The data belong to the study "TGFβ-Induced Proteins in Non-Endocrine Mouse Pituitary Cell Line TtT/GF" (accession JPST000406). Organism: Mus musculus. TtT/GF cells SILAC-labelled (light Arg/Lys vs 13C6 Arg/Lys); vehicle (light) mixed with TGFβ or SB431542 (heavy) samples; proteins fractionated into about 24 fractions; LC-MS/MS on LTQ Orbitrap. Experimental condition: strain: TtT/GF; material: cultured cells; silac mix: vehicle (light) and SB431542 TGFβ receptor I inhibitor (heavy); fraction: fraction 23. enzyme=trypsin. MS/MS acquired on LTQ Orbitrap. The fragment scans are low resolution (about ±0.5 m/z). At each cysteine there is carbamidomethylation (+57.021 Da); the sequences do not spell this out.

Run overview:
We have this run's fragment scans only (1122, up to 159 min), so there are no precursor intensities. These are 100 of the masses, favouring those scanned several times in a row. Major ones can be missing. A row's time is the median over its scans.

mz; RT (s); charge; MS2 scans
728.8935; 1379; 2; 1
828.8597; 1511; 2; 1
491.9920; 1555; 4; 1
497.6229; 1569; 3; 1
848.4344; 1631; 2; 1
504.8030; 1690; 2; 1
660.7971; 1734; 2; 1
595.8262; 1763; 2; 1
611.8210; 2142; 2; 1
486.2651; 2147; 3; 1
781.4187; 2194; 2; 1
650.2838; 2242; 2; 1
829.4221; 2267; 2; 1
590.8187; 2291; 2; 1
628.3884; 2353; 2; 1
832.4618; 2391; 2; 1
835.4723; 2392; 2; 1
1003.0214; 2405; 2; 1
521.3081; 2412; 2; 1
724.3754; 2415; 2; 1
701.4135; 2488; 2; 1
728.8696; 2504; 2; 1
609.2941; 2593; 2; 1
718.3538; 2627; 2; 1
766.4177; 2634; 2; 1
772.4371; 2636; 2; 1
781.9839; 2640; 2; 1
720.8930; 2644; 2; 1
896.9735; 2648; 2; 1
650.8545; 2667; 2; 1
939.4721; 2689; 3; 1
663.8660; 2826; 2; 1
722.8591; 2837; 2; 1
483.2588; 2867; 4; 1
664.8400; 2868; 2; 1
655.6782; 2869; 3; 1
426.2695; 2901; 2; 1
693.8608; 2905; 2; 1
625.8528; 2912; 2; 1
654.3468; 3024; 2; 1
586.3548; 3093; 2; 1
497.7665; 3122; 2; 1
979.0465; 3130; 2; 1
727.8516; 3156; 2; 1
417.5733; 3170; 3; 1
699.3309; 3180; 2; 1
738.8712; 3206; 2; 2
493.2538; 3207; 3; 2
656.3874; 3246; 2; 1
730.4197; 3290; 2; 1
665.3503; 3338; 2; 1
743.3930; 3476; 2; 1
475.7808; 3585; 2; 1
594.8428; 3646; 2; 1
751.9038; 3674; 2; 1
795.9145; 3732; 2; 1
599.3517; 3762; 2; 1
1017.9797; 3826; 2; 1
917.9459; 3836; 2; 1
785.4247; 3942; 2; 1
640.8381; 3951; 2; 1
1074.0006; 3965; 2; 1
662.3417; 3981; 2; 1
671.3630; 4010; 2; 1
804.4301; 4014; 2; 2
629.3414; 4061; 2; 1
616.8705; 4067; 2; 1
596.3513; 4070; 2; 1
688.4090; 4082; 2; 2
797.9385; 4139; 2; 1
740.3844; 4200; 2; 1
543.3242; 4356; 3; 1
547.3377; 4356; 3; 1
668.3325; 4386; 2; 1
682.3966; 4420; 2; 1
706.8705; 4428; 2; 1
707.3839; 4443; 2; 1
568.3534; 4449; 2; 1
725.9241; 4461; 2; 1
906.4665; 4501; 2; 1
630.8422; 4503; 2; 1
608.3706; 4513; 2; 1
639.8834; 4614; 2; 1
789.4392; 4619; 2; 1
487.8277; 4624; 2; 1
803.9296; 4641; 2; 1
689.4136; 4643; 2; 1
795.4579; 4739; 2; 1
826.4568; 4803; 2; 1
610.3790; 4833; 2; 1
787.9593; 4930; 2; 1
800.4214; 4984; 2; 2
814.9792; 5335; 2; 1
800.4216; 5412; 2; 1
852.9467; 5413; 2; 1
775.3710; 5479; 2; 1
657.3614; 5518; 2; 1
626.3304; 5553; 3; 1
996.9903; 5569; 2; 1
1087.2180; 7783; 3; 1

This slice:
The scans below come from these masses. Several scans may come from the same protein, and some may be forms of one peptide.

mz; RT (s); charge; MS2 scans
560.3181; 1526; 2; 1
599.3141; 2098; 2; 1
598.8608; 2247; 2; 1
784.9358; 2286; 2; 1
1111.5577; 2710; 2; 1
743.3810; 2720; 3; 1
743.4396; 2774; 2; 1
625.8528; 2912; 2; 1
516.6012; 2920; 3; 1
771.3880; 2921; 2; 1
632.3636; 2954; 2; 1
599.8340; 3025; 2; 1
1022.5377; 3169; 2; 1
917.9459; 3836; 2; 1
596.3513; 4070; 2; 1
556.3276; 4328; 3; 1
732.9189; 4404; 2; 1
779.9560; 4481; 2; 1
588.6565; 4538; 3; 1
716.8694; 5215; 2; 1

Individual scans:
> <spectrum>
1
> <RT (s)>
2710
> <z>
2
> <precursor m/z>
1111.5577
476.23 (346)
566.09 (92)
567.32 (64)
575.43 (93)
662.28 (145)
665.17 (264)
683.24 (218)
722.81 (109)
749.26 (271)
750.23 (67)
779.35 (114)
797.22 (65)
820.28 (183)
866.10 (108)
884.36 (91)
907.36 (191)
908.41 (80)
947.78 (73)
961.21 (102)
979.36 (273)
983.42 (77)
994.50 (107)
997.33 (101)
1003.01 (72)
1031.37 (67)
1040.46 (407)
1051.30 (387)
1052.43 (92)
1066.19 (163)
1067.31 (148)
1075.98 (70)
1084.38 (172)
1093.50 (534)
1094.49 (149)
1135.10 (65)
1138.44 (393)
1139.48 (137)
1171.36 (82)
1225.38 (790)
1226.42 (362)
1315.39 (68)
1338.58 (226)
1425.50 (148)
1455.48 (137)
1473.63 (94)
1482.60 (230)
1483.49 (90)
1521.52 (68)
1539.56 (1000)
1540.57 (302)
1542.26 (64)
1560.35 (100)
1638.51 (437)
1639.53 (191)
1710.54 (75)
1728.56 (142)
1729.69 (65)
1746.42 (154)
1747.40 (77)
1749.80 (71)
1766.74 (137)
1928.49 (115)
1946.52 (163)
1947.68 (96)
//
Assigned peaks: 476.23 y_4, 662.28 y_6, 749.26 y_7, 820.28 y_8, 907.36 y_9, 994.50 y_10, 1051.30 y_11, 1138.44 y_12, 1225.38 y_13, 1338.58 y_14, 1425.50 y_15, 1482.60 y_16, 1539.56 y_17, 1638.51 y_18, 1766.74 y_19, 947.78 y_21++, 983.42 y_22++, 1040.46 y_24++, 1075.98 y_25++, 683.24 b_9, 797.22 b_11, 884.36 b_12, 997.33 b_13, 1084.38 b_14, 1171.36 b_15, 1315.39 b_17, 1473.63 b_19, 1521.52 y_17-H2O, 1749.80 y_19-NH3, 1003.01 y_23-H2O++, 1031.37 y_24-H2O++, 566.09 b_8-H2O, 665.17 b_9-H2O, 779.35 b_11-H2O, 979.36 b_13-H2O, 1455.48 b_19-H2O, 1728.56 b_22-H2O, 750.23 y_7 isotope, 908.41 y_9 isotope, 1052.43 y_11 isotope, 1139.48 y_12 isotope, 1226.42 y_13 isotope, 1483.49 y_16 isotope, 1540.57 y_17 isotope, 1639.53 y_18 isotope
Top candidate: AAGGAGAQVGGSISSGSSASSVTVTR
Match confidence: very strong
Alternatives: -
From: Prelamin-A/C (Lmna, P48678)

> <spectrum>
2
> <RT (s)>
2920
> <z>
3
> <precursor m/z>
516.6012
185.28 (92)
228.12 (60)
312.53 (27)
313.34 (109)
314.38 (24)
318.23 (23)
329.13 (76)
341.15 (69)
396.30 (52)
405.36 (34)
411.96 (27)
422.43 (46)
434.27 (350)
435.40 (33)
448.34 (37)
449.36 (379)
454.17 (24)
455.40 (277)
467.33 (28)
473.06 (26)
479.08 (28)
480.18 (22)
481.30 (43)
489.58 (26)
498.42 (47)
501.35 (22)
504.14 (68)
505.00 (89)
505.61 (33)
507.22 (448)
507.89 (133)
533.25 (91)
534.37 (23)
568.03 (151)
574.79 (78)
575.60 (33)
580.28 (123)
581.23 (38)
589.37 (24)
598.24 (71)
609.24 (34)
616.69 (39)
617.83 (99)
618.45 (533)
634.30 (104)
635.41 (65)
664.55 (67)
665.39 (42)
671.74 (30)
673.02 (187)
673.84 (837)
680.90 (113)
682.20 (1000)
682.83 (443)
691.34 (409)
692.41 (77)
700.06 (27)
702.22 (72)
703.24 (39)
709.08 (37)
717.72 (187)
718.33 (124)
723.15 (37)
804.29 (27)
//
Assigned peaks: 405.36 y_3, 396.30 y_7++, 574.79 y_10++, 618.45 y_11++, 682.20 y_12++, 455.40 y_12+++, 717.72 y_13++, 185.28 b_2, 313.34 b_3
Top candidate: LAQSNGWGVMVSHR(+6)
Match confidence: very strong
Alternatives: -
From: Alpha-enolase (Eno1, P17182) (or a close relative)

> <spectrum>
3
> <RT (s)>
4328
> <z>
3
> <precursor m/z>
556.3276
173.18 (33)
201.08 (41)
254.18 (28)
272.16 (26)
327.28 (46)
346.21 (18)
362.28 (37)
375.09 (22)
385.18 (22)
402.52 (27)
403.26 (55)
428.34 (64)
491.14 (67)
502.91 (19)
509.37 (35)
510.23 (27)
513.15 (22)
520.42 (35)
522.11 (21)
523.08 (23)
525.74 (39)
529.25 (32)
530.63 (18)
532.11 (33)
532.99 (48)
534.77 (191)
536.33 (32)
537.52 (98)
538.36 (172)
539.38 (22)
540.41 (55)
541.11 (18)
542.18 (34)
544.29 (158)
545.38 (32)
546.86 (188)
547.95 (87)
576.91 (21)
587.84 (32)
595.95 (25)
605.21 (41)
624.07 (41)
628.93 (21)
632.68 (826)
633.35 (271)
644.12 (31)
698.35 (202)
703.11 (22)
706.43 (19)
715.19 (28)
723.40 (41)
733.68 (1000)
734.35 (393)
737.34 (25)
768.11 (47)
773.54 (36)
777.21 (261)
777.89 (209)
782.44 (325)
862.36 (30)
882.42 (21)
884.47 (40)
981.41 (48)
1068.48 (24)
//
Assigned peaks: 723.40 y_6, 534.77 y_9++, 632.68 y_11++, 698.35 y_12++, 733.68 y_13++, 777.21 y_14++, 201.08 b_2, 272.16 b_3, 403.26 b_4, 254.18 b_3-H2O, 385.18 b_4-H2O, 173.18 a_2
Top candidate: LSAMPVPFTPELK(+6)PK(+6)
Match confidence: strong
Alternatives: -
From: High mobility group nucleosome-binding domain-containing protein 5 (Hmgn5, Q9JL35)

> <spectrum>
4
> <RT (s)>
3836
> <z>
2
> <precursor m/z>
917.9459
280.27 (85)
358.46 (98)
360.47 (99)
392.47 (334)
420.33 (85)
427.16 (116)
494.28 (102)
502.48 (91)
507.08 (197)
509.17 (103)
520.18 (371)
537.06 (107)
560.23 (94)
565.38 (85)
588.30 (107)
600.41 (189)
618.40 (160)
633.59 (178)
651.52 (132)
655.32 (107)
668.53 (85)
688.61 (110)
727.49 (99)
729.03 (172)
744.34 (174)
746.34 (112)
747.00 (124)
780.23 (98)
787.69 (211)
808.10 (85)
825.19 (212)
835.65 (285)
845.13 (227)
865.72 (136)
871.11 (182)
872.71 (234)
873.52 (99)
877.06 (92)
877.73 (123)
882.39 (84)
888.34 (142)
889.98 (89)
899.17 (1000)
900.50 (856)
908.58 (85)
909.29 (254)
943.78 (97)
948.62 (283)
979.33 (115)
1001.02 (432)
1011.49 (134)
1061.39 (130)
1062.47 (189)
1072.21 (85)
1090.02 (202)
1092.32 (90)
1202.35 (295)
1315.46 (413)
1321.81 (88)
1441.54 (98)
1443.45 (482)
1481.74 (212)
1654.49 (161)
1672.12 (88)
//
Assigned peaks: 392.47 y_3, 520.18 y_4, 746.34 y_6, 948.62 y_8, 1062.47 y_9, 1321.81 y_11, 1481.74 y_12, 882.39 y_16++, 1202.35 b_12, 1315.46 b_13, 1443.45 b_14, 1654.49 b_16, 1072.21 b_11-NH3
Top candidate: APGGACMQNAMLLQPNR(+6)
Match confidence: very strong
Alternatives: -
From: ADP-ribosylhydrolase ARH1 (Adprh, P54923)

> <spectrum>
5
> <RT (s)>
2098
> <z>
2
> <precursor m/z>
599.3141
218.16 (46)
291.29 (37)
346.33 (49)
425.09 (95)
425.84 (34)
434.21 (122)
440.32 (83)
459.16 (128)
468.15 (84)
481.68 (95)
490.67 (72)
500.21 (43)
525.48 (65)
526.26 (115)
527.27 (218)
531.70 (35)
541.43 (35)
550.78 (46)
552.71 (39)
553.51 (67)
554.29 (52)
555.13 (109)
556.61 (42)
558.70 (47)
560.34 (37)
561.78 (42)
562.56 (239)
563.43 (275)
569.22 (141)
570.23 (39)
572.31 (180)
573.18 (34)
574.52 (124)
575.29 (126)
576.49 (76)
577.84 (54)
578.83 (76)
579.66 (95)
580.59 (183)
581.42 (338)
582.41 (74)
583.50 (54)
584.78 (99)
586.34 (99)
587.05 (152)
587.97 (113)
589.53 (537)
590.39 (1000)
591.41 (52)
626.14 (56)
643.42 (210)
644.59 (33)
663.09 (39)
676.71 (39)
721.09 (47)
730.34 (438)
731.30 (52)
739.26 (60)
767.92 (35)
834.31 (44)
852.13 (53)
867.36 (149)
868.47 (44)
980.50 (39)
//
Assigned peaks: 459.16 y_4, 572.31 y_5, 643.42 y_6, 730.34 y_7, 867.36 y_8, 434.21 y_8++, 980.50 y_9, 490.67 y_9++, 468.15 b_4, 555.13 b_5, 626.14 b_6, 739.26 b_7, 481.68 y_9-H2O++, 834.31 b_8-H2O, 590.39 precursor-H2O++, 573.18 y_5 isotope, 644.59 y_6 isotope, 731.30 y_7 isotope, 868.47 y_8 isotope
Top candidate: GCLHSAILNGR
Match confidence: very strong
Alternatives: -
From: Chondroitin sulfate proteoglycan 4 (Cspg4, Q8VHY0)

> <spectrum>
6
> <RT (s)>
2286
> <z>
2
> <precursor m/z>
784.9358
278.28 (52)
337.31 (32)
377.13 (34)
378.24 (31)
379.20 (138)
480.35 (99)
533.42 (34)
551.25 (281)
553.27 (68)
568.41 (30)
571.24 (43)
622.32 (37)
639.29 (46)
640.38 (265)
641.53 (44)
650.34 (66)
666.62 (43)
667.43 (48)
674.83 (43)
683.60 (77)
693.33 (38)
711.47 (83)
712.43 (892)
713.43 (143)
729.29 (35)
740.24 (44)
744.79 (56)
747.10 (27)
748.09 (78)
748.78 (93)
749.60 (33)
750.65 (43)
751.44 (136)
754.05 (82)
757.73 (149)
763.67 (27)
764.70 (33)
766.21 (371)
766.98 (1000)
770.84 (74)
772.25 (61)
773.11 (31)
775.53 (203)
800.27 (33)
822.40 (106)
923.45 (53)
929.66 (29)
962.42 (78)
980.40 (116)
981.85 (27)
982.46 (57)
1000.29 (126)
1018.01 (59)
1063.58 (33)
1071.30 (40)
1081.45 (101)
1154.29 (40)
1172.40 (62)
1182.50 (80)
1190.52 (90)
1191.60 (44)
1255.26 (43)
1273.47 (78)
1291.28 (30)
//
Assigned peaks: 278.28 y_2, 379.20 y_3, 480.35 y_4, 551.25 y_5, 650.34 y_6, 751.44 y_7, 822.40 y_8, 923.45 y_9, 980.40 y_10, 1081.45 y_11, 1182.50 y_12, 1190.52 b_13, 962.42 y_10-H2O, 1063.58 y_11-H2O, 571.24 b_6-H2O, 729.29 b_8-H2O, 800.27 b_9-H2O, 1000.29 b_11-H2O, 1172.40 b_13-H2O, 1273.47 b_14-H2O, 1191.60 b_13 isotope
Top candidate: IATTTTGTATVATTPR(+6)
Match confidence: very strong
Alternatives: -
From: Nuclear mitotic apparatus protein 1 (Numa1, E9Q7G0)

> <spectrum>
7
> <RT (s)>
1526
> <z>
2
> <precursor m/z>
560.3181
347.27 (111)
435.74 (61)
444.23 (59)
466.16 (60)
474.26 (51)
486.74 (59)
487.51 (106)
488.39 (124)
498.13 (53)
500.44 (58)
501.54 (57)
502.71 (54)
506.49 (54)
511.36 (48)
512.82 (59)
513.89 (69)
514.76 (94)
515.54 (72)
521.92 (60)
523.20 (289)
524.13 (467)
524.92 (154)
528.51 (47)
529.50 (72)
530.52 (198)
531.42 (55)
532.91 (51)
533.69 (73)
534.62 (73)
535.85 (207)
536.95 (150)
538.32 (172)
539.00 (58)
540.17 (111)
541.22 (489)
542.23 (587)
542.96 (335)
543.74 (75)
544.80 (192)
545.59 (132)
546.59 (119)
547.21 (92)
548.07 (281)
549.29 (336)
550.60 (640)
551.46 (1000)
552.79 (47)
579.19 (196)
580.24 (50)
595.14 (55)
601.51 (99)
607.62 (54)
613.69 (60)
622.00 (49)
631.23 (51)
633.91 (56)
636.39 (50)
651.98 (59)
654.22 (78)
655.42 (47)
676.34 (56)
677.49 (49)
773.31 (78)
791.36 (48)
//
Assigned peaks: 347.27 y_3, 444.23 y_4, 541.22 y_5, 791.36 y_7, 466.16 b_5, 579.19 b_6, 676.34 b_7, 773.31 b_8, 551.46 precursor-H2O++, 580.24 b_6 isotope
Top candidate: GPSSHLPPPPK(+6)
Match confidence: very strong
Alternatives: -
From: Protein PRRC2C (Prrc2c, Q3TLH4)

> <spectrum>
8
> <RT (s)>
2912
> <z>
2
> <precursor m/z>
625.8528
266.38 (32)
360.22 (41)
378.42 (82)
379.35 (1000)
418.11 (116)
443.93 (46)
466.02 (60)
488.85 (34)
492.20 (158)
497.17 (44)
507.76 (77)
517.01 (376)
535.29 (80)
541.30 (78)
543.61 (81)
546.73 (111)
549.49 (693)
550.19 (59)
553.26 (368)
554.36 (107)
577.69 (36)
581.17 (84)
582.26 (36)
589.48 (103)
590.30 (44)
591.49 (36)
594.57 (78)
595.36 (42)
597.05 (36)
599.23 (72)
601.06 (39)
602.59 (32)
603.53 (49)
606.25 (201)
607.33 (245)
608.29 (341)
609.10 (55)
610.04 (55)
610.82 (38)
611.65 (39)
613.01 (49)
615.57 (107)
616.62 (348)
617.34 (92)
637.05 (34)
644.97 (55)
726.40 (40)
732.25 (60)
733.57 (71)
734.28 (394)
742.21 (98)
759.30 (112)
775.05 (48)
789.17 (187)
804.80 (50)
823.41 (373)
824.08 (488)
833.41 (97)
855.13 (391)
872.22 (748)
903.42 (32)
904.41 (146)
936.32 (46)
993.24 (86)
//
Assigned peaks: 492.20 y_4, 606.25 y_5, 734.28 y_6, 833.41 y_7, 904.41 y_8, 418.11 b_4, 759.30 b_7, 872.22 b_8, 742.21 b_7-NH3, 517.01 y_9++ or b_5, 616.62 precursor-H2O++
Top candidate: AFQAVQNLPTR(+6)
Match confidence: very strong
Alternatives: -
From: Rho GTPase-activating protein 18 (Arhgap18, Q8K0Q5)

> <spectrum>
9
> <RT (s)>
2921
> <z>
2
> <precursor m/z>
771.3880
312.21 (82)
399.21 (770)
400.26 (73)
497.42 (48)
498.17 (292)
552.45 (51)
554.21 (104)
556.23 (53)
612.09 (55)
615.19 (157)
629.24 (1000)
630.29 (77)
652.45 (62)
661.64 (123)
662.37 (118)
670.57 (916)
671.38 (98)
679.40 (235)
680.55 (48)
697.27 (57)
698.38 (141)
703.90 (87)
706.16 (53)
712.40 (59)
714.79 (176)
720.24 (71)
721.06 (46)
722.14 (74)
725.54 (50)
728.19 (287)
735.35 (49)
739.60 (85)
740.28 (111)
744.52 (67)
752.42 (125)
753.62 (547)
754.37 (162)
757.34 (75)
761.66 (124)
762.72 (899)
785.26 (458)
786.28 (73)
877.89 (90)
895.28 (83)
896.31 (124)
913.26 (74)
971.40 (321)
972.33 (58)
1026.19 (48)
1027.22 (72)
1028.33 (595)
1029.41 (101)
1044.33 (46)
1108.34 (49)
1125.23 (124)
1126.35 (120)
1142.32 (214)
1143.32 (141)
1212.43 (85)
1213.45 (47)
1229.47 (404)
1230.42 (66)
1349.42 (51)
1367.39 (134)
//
Compared with scan 2, the neutral mass is about 6.02 Da lighter. Moved by the same mass, divided by the ion's charge: that scan's y_3 to 399.21, y_11++ to 615.19, y_12++ to 679.40, y_13++ to 714.79.
Assigned peaks: 312.21 y_2, 399.21 y_3, 498.17 y_4, 629.24 y_5, 728.19 y_6, 785.26 y_7, 971.40 y_8, 1028.33 y_9, 1142.32 y_10, 1229.47 y_11, 615.19 y_11++, 679.40 y_12++, 714.79 y_13++, 757.34 b_7, 913.26 b_9, 1044.33 b_10, 1367.39 b_13, 612.09 y_5-NH3, 554.21 b_6-NH3, 740.28 b_7-NH3, 895.28 b_9-H2O, 896.31 b_9-NH3, 1027.22 b_10-NH3, 1349.42 b_13-H2O, 1212.43 b_12-H2O or y_11-NH3, 762.72 precursor-H2O++, 630.29 y_5 isotope, 972.33 y_8 isotope, 1029.41 y_9 isotope
Top candidate: LAQSNGWGVMVSHR
Match confidence: very strong
Alternatives: -
From: Alpha-enolase (Eno1, P17182) (or a close relative)

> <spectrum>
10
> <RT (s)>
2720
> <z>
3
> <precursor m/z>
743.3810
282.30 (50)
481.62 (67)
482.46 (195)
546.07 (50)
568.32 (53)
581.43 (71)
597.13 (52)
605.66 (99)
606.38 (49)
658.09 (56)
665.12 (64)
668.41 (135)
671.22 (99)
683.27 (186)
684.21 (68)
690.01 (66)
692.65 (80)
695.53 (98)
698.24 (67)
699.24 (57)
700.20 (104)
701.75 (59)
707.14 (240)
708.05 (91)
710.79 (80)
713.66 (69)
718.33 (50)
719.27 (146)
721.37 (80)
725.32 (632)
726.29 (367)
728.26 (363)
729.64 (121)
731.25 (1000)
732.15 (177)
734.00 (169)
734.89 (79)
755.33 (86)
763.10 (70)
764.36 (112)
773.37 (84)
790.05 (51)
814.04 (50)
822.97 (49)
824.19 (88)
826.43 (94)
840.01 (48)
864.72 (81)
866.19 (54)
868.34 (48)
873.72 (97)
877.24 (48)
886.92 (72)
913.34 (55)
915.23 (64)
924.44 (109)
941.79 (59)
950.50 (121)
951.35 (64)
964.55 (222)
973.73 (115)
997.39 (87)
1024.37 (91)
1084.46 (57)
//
Compared with scan 1, this peptide measures about 6.02 Da heavier. The peaks in common include that scan's b_9, b_13 and b_14. Moved by the same mass: that scan's y_4 to 482.46, y_6 to 668.41, y_7 to 755.33, y_8 to 826.43.
Assigned peaks: 282.30 y_2, 482.46 y_4, 581.43 y_5, 668.41 y_6, 755.33 y_7, 826.43 y_8, 773.37 y_17++, 822.97 y_18++, 886.92 y_19++, 683.27 b_9, 997.39 b_13, 1084.46 b_14, 824.19 b_21++, 873.72 b_22++, 924.44 b_23++, 1024.37 b_25++, 728.26 b_19-H2O++, 684.21 b_9 isotope
Top candidate: AAGGAGAQVGGSISSGSSASSVTVTR(+6)
Match confidence: very strong
Alternatives: -
From: Prelamin-A/C (Lmna, P48678)

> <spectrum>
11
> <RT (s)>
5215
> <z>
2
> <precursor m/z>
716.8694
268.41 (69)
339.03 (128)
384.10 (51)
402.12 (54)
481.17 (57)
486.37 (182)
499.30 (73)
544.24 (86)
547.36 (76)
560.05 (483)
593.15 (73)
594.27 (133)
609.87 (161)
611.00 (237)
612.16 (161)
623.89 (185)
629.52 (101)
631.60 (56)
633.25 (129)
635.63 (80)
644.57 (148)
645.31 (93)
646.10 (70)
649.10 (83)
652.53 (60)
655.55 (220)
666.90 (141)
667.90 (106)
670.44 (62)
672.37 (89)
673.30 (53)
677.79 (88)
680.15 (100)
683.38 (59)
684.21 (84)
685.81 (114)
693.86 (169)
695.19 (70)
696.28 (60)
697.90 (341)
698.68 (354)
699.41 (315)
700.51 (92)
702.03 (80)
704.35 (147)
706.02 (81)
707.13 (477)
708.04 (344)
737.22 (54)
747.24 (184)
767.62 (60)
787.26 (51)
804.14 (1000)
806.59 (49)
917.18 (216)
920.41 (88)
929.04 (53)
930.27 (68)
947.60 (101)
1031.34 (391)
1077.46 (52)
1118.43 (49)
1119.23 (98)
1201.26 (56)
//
Assigned peaks: 339.03 y_3, 633.25 y_5, 747.24 y_6, 804.14 y_7, 917.18 y_8, 1031.34 y_9, 402.12 b_5, 787.26 y_7-NH3, 384.10 b_5-H2O, 930.27 b_10-NH3, 1077.46 b_11-NH3
Top candidate: GSSGLNLGNFFASR(+6)
Match confidence: very strong
Alternatives: -
From: Peptidyl-glycine alpha-amidating monooxygenase (Pam, P97467)

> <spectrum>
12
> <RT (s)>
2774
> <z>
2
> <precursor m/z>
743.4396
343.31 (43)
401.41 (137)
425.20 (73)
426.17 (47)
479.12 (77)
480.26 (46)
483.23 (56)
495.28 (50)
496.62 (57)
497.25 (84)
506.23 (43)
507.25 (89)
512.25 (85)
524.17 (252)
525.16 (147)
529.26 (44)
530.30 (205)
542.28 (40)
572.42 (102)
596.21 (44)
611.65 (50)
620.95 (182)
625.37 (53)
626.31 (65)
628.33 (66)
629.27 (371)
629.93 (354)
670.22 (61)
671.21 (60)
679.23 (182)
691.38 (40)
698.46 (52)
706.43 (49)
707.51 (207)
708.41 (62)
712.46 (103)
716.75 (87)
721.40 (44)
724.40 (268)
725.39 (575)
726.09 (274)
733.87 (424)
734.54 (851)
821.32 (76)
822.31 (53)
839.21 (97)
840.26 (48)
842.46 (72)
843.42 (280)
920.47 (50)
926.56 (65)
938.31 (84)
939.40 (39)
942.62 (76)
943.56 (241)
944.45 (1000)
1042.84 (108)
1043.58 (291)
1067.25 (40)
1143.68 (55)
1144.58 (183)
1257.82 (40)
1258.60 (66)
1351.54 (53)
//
Assigned peaks: 530.30 y_4, 629.27 y_5, 843.42 y_7, 944.45 y_8, 1043.58 y_9, 1144.58 y_10, 1258.60 y_11, 629.93 y_11++, 679.23 y_12++, 542.28 b_6, 512.25 y_4-H2O, 724.40 y_6-H2O, 725.39 y_6-NH3, 926.56 y_8-H2O, 620.95 y_11-H2O++, 425.20 b_5-H2O, 524.17 b_6-H2O, 625.37 b_7-H2O, 626.31 b_7-NH3, 734.54 precursor-H2O++
Top candidate: AGVNTVTTLVENK(+6)K(+6)
Match confidence: very strong
Alternatives: -
From: Large ribosomal subunit protein eL8 (Rpl7a, P12970)

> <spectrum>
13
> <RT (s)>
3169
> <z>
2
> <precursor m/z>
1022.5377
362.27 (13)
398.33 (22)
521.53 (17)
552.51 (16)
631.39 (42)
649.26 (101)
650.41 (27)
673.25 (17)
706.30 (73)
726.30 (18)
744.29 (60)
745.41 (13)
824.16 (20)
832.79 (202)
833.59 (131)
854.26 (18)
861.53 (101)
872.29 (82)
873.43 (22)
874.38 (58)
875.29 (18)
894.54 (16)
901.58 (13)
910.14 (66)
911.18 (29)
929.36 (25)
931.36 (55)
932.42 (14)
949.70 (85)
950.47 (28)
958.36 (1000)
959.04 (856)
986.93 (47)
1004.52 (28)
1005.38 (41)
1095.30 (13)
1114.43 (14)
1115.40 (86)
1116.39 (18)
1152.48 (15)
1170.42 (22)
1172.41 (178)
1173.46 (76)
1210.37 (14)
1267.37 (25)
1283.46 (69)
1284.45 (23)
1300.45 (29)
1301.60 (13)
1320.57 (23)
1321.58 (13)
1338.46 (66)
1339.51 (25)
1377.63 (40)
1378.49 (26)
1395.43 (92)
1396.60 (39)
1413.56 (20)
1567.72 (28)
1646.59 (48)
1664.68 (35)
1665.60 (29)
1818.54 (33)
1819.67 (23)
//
Assigned peaks: 649.26 y_7, 706.30 y_8, 874.38 y_10, 931.36 y_11, 1115.40 y_13, 1172.41 y_14, 1300.45 y_15, 1413.56 y_16, 1567.72 y_18, 1664.68 y_19, 832.79 y_19++, 861.53 y_20++, 958.36 y_22++, 986.93 y_23++, 744.29 b_9, 872.29 b_10, 929.36 b_11, 1170.42 b_14, 1267.37 b_15, 1338.46 b_16, 1395.43 b_17, 1646.59 b_20, 1283.46 y_15-NH3, 854.26 b_10-H2O, 1152.48 b_14-H2O, 1320.57 b_16-H2O, 1377.63 b_17-H2O, 650.41 y_7 isotope, 745.41 b_9 isotope, 873.43 b_10 isotope, 875.29 y_10 isotope, 932.42 y_11 isotope, 1116.39 y_13 isotope, 1173.46 y_14 isotope, 1284.45 y_15-NH3 isotope, 1301.60 y_15 isotope, 1339.51 b_16 isotope, 1665.60 y_19 isotope
Top candidate: AGPPGPPGLQGPSGPAGPPGPPGK
Match confidence: very strong
Alternatives: -
From: EMILIN-1 (Emilin1, Q99K41)

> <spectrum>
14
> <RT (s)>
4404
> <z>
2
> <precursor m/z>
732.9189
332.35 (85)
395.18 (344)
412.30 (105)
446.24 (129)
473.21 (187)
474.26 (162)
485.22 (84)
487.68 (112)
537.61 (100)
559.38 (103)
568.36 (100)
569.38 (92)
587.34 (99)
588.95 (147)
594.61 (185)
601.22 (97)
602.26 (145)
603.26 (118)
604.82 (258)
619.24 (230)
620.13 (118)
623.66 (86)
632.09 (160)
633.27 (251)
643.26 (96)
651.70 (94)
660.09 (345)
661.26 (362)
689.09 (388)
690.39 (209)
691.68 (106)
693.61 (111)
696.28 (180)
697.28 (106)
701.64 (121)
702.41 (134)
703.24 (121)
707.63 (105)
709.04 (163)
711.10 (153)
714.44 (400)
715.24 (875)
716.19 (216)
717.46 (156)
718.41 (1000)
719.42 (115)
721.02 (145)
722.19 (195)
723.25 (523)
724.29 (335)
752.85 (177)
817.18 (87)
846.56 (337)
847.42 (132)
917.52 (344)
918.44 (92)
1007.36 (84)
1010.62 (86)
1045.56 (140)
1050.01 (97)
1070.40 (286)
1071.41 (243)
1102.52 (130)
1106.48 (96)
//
Assigned peaks: 395.18 y_3, 718.41 y_6, 846.56 y_7, 917.52 y_8, 1045.56 y_9, 1102.52 y_10, 619.24 b_7, 1070.40 b_11, 601.22 b_7-H2O, 620.13 b_7 isotope, 719.42 y_6 isotope, 847.42 y_7 isotope, 918.44 y_8 isotope, 1071.41 b_11 isotope
Top candidate: GAFSGQAQPLLTLR(+6)
Match confidence: moderate
Alternatives: -
From: TBC1 domain family member 5 (Tbc1d5, Q80XQ2), if the peptide is right

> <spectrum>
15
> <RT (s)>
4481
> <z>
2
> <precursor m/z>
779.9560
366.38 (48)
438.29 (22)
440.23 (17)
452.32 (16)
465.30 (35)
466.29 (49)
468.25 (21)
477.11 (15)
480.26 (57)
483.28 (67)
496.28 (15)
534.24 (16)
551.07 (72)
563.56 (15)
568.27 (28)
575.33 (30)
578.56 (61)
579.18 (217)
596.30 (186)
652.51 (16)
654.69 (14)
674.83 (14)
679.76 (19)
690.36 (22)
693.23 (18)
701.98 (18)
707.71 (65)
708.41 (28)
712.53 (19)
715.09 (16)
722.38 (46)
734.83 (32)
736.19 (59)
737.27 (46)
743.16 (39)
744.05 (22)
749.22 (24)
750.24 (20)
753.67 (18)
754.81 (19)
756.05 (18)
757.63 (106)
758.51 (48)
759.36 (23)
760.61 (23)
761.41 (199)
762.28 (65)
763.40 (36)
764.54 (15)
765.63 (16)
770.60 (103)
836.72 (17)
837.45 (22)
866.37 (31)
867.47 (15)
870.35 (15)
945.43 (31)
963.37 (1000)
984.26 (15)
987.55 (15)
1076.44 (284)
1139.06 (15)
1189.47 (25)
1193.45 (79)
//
Assigned peaks: 722.38 y_7, 963.37 y_10, 1076.44 y_11, 483.28 b_5, 596.30 b_6, 837.45 b_9, 1193.45 b_13, 945.43 y_10-H2O, 466.29 b_5-NH3, 579.18 b_6-NH3, 568.27 a_6, 770.60 precursor-H2O++
Top candidate: GVVNILPGSGSLVGQR(+6)
Match confidence: very strong
Alternatives: -
From: Cytosolic 10-formyltetrahydrofolate dehydrogenase (Aldh1l1, Q8R0Y6)

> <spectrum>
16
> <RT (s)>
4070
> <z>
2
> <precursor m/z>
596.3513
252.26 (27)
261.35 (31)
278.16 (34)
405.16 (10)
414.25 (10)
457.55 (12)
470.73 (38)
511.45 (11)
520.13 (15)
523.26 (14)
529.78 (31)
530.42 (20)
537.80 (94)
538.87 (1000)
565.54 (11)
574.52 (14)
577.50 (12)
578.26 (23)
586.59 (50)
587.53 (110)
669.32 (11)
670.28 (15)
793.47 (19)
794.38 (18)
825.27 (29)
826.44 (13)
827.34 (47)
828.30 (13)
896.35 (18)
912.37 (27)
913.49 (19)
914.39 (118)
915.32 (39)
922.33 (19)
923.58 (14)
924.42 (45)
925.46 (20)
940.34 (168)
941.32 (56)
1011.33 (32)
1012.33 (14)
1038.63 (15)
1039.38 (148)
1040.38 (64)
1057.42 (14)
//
Assigned peaks: 252.26 y_2, 914.39 y_8, 538.87 y_9++, 278.16 b_2, 827.34 b_7, 940.34 b_8, 470.73 b_8++, 1039.38 b_9, 529.78 y_9-H2O++, 912.37 a_8, 587.53 precursor-H2O++, 828.30 b_7 isotope, 915.32 y_8 isotope, 941.32 b_8 isotope, 1040.38 b_9 isotope
Top candidate: DR(+6)PFFTGLVK(+6)
Match confidence: very strong
Alternatives: -
From: Nucleoside diphosphate kinase A (Nme1, P15532)

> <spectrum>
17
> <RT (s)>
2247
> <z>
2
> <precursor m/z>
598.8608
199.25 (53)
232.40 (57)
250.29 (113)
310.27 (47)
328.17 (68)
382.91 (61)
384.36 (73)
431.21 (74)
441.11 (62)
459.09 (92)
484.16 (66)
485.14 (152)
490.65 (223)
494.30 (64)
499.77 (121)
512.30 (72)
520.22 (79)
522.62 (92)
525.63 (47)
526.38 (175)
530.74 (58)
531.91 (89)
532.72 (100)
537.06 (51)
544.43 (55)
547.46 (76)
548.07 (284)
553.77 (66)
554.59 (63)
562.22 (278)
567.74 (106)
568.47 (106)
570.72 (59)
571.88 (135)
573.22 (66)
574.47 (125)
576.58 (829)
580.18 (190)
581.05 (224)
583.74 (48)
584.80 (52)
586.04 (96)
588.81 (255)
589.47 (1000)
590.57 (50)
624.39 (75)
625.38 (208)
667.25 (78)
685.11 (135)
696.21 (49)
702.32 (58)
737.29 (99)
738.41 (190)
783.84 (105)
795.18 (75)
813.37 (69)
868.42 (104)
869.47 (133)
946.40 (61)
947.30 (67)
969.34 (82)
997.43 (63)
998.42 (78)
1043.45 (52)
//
Assigned peaks: 250.29 y_2, 384.36 y_3, 512.30 y_4, 625.38 y_5, 738.41 y_6, 869.47 y_7, 998.42 y_8, 499.77 y_8++, 328.17 b_3, 459.09 b_4, 685.11 b_6, 813.37 b_7, 947.30 b_8, 494.30 y_4-H2O, 441.11 b_4-H2O, 667.25 b_6-H2O, 795.18 b_7-H2O, 431.21 a_4, 589.47 precursor-H2O++
Top candidate: TPEMIIQK(+6)PK(+6)
Match confidence: very strong
Alternatives: -
From: AHNAK nucleoprotein (Ahnak, E9Q616)

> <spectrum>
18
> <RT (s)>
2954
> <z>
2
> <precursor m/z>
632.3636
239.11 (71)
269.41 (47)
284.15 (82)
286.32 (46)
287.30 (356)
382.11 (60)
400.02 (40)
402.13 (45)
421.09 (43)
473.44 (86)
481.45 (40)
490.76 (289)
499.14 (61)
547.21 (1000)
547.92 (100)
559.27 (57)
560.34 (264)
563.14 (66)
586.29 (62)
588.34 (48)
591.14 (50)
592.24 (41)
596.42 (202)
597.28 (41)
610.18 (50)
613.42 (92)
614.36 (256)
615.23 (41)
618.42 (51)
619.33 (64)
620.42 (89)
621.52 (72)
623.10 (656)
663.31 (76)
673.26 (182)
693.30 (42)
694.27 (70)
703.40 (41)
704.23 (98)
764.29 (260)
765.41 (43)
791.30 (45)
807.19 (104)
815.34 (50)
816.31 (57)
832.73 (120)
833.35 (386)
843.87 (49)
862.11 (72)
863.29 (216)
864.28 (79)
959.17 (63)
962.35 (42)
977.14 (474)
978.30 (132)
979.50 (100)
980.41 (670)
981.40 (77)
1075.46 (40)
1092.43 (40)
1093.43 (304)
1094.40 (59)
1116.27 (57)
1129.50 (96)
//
Assigned peaks: 287.30 y_2, 402.13 y_3, 473.44 y_4, 560.34 y_5, 673.26 y_6, 833.35 y_7, 980.41 y_8, 490.76 y_8++, 1093.43 y_9, 547.21 y_9++, 284.15 b_3, 591.14 b_5, 704.23 b_6, 791.30 b_7, 977.14 b_9, 815.34 y_7-H2O, 816.31 y_7-NH3, 962.35 y_8-H2O, 1075.46 y_9-H2O, 623.10 precursor-H2O++, 978.30 b_9 isotope, 981.40 y_8 isotope
Top candidate: AVIFCLSADK(+6)K(+6)
Match confidence: very strong
Alternatives: -
From: Destrin (Dstn, Q9R0P5)

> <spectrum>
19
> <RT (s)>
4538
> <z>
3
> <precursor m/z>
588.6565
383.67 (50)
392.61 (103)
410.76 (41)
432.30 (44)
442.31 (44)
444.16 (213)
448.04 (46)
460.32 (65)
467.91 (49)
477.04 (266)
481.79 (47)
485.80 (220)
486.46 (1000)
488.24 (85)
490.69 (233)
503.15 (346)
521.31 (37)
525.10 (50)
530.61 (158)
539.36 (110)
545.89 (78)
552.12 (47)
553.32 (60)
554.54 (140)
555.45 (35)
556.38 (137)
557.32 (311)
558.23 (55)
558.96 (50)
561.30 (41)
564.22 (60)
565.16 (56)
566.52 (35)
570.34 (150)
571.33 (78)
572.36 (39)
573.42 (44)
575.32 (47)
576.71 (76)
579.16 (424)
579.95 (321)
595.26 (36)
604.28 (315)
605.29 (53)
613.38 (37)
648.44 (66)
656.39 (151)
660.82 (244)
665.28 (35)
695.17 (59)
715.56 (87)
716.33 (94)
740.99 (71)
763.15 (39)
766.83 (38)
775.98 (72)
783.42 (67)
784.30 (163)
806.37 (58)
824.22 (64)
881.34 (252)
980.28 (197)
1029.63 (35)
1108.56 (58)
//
Assigned peaks: 444.16 y_3, 557.32 y_4, 656.39 y_5, 784.30 y_6, 392.61 y_6++, 881.34 b_9, 980.28 b_10, 490.69 b_10++, 1108.56 b_11, 554.54 b_11++, 604.28 b_12++, 660.82 b_13++, 558.23 y_4 isotope
Top candidate: IPTPLNTSGVQVICMK(+6)
Match confidence: strong
Alternatives: -
From: AP-2 complex subunit mu (Ap2m1, P84091)

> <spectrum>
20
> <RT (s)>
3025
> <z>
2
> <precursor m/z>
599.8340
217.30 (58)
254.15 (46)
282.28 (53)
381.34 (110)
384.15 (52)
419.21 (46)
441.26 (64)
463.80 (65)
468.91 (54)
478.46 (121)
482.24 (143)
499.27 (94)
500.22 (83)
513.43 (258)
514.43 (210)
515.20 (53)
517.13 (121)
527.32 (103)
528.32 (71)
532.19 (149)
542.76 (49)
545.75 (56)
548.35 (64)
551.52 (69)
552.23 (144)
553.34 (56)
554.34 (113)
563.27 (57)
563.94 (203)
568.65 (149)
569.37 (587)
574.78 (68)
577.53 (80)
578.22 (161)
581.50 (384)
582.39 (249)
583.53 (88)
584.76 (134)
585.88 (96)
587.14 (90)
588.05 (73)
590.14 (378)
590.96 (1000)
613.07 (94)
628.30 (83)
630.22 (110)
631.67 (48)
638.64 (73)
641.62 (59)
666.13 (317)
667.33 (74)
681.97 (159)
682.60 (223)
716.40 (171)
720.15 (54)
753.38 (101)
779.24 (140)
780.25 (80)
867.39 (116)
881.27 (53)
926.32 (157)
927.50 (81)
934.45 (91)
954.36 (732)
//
Assigned peaks: 282.28 y_2, 381.34 y_3, 482.24 y_4, 569.37 y_5, 753.38 y_7, 867.39 y_8, 954.36 y_9, 517.13 b_5, 630.22 b_6, 552.23 y_5-NH3, 499.27 b_5-H2O, 590.96 precursor-H2O++, 553.34 y_5-NH3 isotope
Top candidate: LMSNALSTVTR(+6)
Match confidence: very strong
Alternatives: -
From: Mitochondrial carrier homolog 1 (Mtch1, Q791T5)

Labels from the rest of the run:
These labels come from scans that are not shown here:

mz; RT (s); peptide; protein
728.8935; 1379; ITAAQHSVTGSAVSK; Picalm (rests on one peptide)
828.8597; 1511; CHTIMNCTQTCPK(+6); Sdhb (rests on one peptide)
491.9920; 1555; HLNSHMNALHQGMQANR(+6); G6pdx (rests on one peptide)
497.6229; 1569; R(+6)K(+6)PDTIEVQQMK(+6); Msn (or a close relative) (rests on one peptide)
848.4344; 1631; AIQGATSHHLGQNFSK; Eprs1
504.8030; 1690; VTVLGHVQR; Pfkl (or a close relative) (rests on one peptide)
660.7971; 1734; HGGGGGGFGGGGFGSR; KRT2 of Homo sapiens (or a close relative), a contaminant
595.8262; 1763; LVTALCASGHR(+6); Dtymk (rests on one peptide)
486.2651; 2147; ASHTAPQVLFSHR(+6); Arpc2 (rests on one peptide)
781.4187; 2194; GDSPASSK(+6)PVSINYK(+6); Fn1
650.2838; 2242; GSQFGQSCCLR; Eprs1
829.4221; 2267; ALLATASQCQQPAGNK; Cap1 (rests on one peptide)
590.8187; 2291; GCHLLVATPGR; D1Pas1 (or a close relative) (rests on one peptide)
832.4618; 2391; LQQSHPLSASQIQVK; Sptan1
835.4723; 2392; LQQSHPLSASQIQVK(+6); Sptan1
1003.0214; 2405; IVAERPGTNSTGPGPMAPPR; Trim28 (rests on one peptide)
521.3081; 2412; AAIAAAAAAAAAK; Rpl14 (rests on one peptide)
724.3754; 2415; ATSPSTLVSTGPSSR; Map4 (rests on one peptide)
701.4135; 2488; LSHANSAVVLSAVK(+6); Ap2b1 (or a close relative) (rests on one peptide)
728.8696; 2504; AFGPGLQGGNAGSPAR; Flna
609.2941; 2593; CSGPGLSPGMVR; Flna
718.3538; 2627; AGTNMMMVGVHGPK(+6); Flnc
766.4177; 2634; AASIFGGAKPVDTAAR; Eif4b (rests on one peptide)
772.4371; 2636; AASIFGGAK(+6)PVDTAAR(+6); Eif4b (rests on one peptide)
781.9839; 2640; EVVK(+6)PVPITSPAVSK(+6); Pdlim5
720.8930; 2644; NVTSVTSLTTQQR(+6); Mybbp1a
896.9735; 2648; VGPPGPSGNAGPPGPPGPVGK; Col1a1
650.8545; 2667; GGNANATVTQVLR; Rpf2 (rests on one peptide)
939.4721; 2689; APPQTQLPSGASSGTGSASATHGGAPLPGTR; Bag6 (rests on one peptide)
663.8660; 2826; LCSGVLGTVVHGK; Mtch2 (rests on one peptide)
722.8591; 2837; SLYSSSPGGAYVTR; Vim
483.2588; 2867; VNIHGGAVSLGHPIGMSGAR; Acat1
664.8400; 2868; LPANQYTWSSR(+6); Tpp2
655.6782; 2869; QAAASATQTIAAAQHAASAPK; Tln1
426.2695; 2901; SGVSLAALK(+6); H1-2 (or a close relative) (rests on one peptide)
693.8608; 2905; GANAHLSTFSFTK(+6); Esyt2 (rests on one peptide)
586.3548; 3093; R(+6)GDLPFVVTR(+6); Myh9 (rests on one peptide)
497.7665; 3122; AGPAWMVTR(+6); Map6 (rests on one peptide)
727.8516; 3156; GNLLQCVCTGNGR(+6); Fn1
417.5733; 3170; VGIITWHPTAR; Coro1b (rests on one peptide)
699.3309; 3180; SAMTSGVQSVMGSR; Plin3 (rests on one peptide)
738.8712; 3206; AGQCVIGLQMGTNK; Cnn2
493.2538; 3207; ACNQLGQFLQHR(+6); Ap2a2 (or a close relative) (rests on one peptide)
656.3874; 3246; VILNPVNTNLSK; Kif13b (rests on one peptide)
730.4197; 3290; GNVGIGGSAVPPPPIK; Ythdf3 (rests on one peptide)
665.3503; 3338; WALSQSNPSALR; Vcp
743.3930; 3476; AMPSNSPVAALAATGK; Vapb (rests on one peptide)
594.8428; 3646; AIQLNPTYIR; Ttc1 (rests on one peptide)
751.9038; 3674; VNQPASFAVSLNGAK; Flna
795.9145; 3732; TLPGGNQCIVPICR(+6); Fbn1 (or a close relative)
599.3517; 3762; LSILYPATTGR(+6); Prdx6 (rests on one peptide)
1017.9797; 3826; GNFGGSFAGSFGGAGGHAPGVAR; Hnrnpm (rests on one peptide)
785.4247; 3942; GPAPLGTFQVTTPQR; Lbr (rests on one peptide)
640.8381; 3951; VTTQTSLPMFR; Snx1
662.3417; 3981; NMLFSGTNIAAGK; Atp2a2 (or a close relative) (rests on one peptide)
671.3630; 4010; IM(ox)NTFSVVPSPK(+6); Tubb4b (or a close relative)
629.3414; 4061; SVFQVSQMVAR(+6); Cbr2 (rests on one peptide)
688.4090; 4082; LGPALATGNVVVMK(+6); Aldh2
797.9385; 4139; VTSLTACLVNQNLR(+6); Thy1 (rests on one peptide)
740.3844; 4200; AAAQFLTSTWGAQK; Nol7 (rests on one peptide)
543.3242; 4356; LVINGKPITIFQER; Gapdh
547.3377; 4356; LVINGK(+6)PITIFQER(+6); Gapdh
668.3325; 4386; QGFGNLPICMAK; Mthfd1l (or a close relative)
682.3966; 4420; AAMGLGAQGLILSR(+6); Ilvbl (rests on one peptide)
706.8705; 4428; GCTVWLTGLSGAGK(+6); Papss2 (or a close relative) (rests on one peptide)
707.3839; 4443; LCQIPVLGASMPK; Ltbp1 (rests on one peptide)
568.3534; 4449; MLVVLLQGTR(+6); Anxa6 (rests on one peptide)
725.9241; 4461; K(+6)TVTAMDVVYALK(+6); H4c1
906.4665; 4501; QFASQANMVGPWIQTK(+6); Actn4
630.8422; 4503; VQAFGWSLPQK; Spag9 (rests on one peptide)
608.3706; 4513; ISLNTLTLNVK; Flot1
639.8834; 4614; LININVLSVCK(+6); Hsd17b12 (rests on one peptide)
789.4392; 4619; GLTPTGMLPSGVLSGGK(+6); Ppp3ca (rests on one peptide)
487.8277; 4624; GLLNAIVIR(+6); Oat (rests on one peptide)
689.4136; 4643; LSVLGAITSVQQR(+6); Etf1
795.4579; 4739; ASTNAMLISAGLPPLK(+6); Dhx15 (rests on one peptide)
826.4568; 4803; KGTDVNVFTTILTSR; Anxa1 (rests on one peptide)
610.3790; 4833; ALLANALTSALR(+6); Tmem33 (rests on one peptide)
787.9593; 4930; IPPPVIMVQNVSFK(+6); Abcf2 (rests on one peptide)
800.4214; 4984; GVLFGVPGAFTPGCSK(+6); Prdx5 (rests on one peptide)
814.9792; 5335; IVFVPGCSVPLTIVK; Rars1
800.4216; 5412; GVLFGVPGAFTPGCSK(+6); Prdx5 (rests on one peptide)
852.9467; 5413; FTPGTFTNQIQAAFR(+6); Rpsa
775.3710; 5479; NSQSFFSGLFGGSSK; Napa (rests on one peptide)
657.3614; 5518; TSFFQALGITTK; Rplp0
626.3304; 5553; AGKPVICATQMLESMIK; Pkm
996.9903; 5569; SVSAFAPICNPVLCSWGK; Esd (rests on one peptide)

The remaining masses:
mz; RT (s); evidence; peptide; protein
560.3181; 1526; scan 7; GPSSHLPPPPK(+6); Prrc2c
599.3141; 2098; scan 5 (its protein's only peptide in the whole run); GCLHSAILNGR; Cspg4 (rests on one peptide)
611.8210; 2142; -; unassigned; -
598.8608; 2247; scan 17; TPEMIIQK(+6)PK(+6); Ahnak
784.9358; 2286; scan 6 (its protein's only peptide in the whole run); IATTTTGTATVATTPR(+6); Numa1 (rests on one peptide)
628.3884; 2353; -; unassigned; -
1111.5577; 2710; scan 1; AAGGAGAQVGGSISSGSSASSVTVTR; Lmna
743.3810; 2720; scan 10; AAGGAGAQVGGSISSGSSASSVTVTR(+6); Lmna
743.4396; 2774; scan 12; AGVNTVTTLVENK(+6)K(+6); Rpl7a
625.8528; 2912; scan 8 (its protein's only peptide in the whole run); AFQAVQNLPTR(+6); Arhgap18 (rests on one peptide)
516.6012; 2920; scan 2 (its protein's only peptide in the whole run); LAQSNGWGVMVSHR(+6); Eno1 (or a close relative) (rests on one peptide)
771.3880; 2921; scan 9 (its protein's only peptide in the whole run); LAQSNGWGVMVSHR; Eno1 (or a close relative) (rests on one peptide)
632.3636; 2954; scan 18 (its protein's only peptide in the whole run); AVIFCLSADK(+6)K(+6); Dstn (rests on one peptide)
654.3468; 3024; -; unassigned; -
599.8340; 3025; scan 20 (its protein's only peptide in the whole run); LMSNALSTVTR(+6); Mtch1 (rests on one peptide)
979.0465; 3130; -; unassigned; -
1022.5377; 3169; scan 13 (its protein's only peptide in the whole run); AGPPGPPGLQGPSGPAGPPGPPGK; Emilin1 (rests on one peptide)
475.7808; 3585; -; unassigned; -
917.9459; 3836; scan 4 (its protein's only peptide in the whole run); APGGACMQNAMLLQPNR(+6); Adprh (rests on one peptide)
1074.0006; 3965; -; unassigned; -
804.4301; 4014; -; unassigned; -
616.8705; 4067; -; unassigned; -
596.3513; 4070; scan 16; DR(+6)PFFTGLVK(+6); Nme1
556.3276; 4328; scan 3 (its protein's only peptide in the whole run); LSAMPVPFTPELK(+6)PK(+6); Hmgn5 (rests on one peptide)
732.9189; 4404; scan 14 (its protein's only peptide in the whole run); GAFSGQAQPLLTLR(+6) (uncertain); Tbc1d5, if the peptide is right (rests on one peptide)
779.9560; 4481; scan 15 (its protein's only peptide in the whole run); GVVNILPGSGSLVGQR(+6); Aldh1l1 (rests on one peptide)
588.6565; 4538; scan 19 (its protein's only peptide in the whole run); IPTPLNTSGVQVICMK(+6); Ap2m1 (rests on one peptide)
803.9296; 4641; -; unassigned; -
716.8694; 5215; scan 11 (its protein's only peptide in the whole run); GSSGLNLGNFFASR(+6); Pam (rests on one peptide)
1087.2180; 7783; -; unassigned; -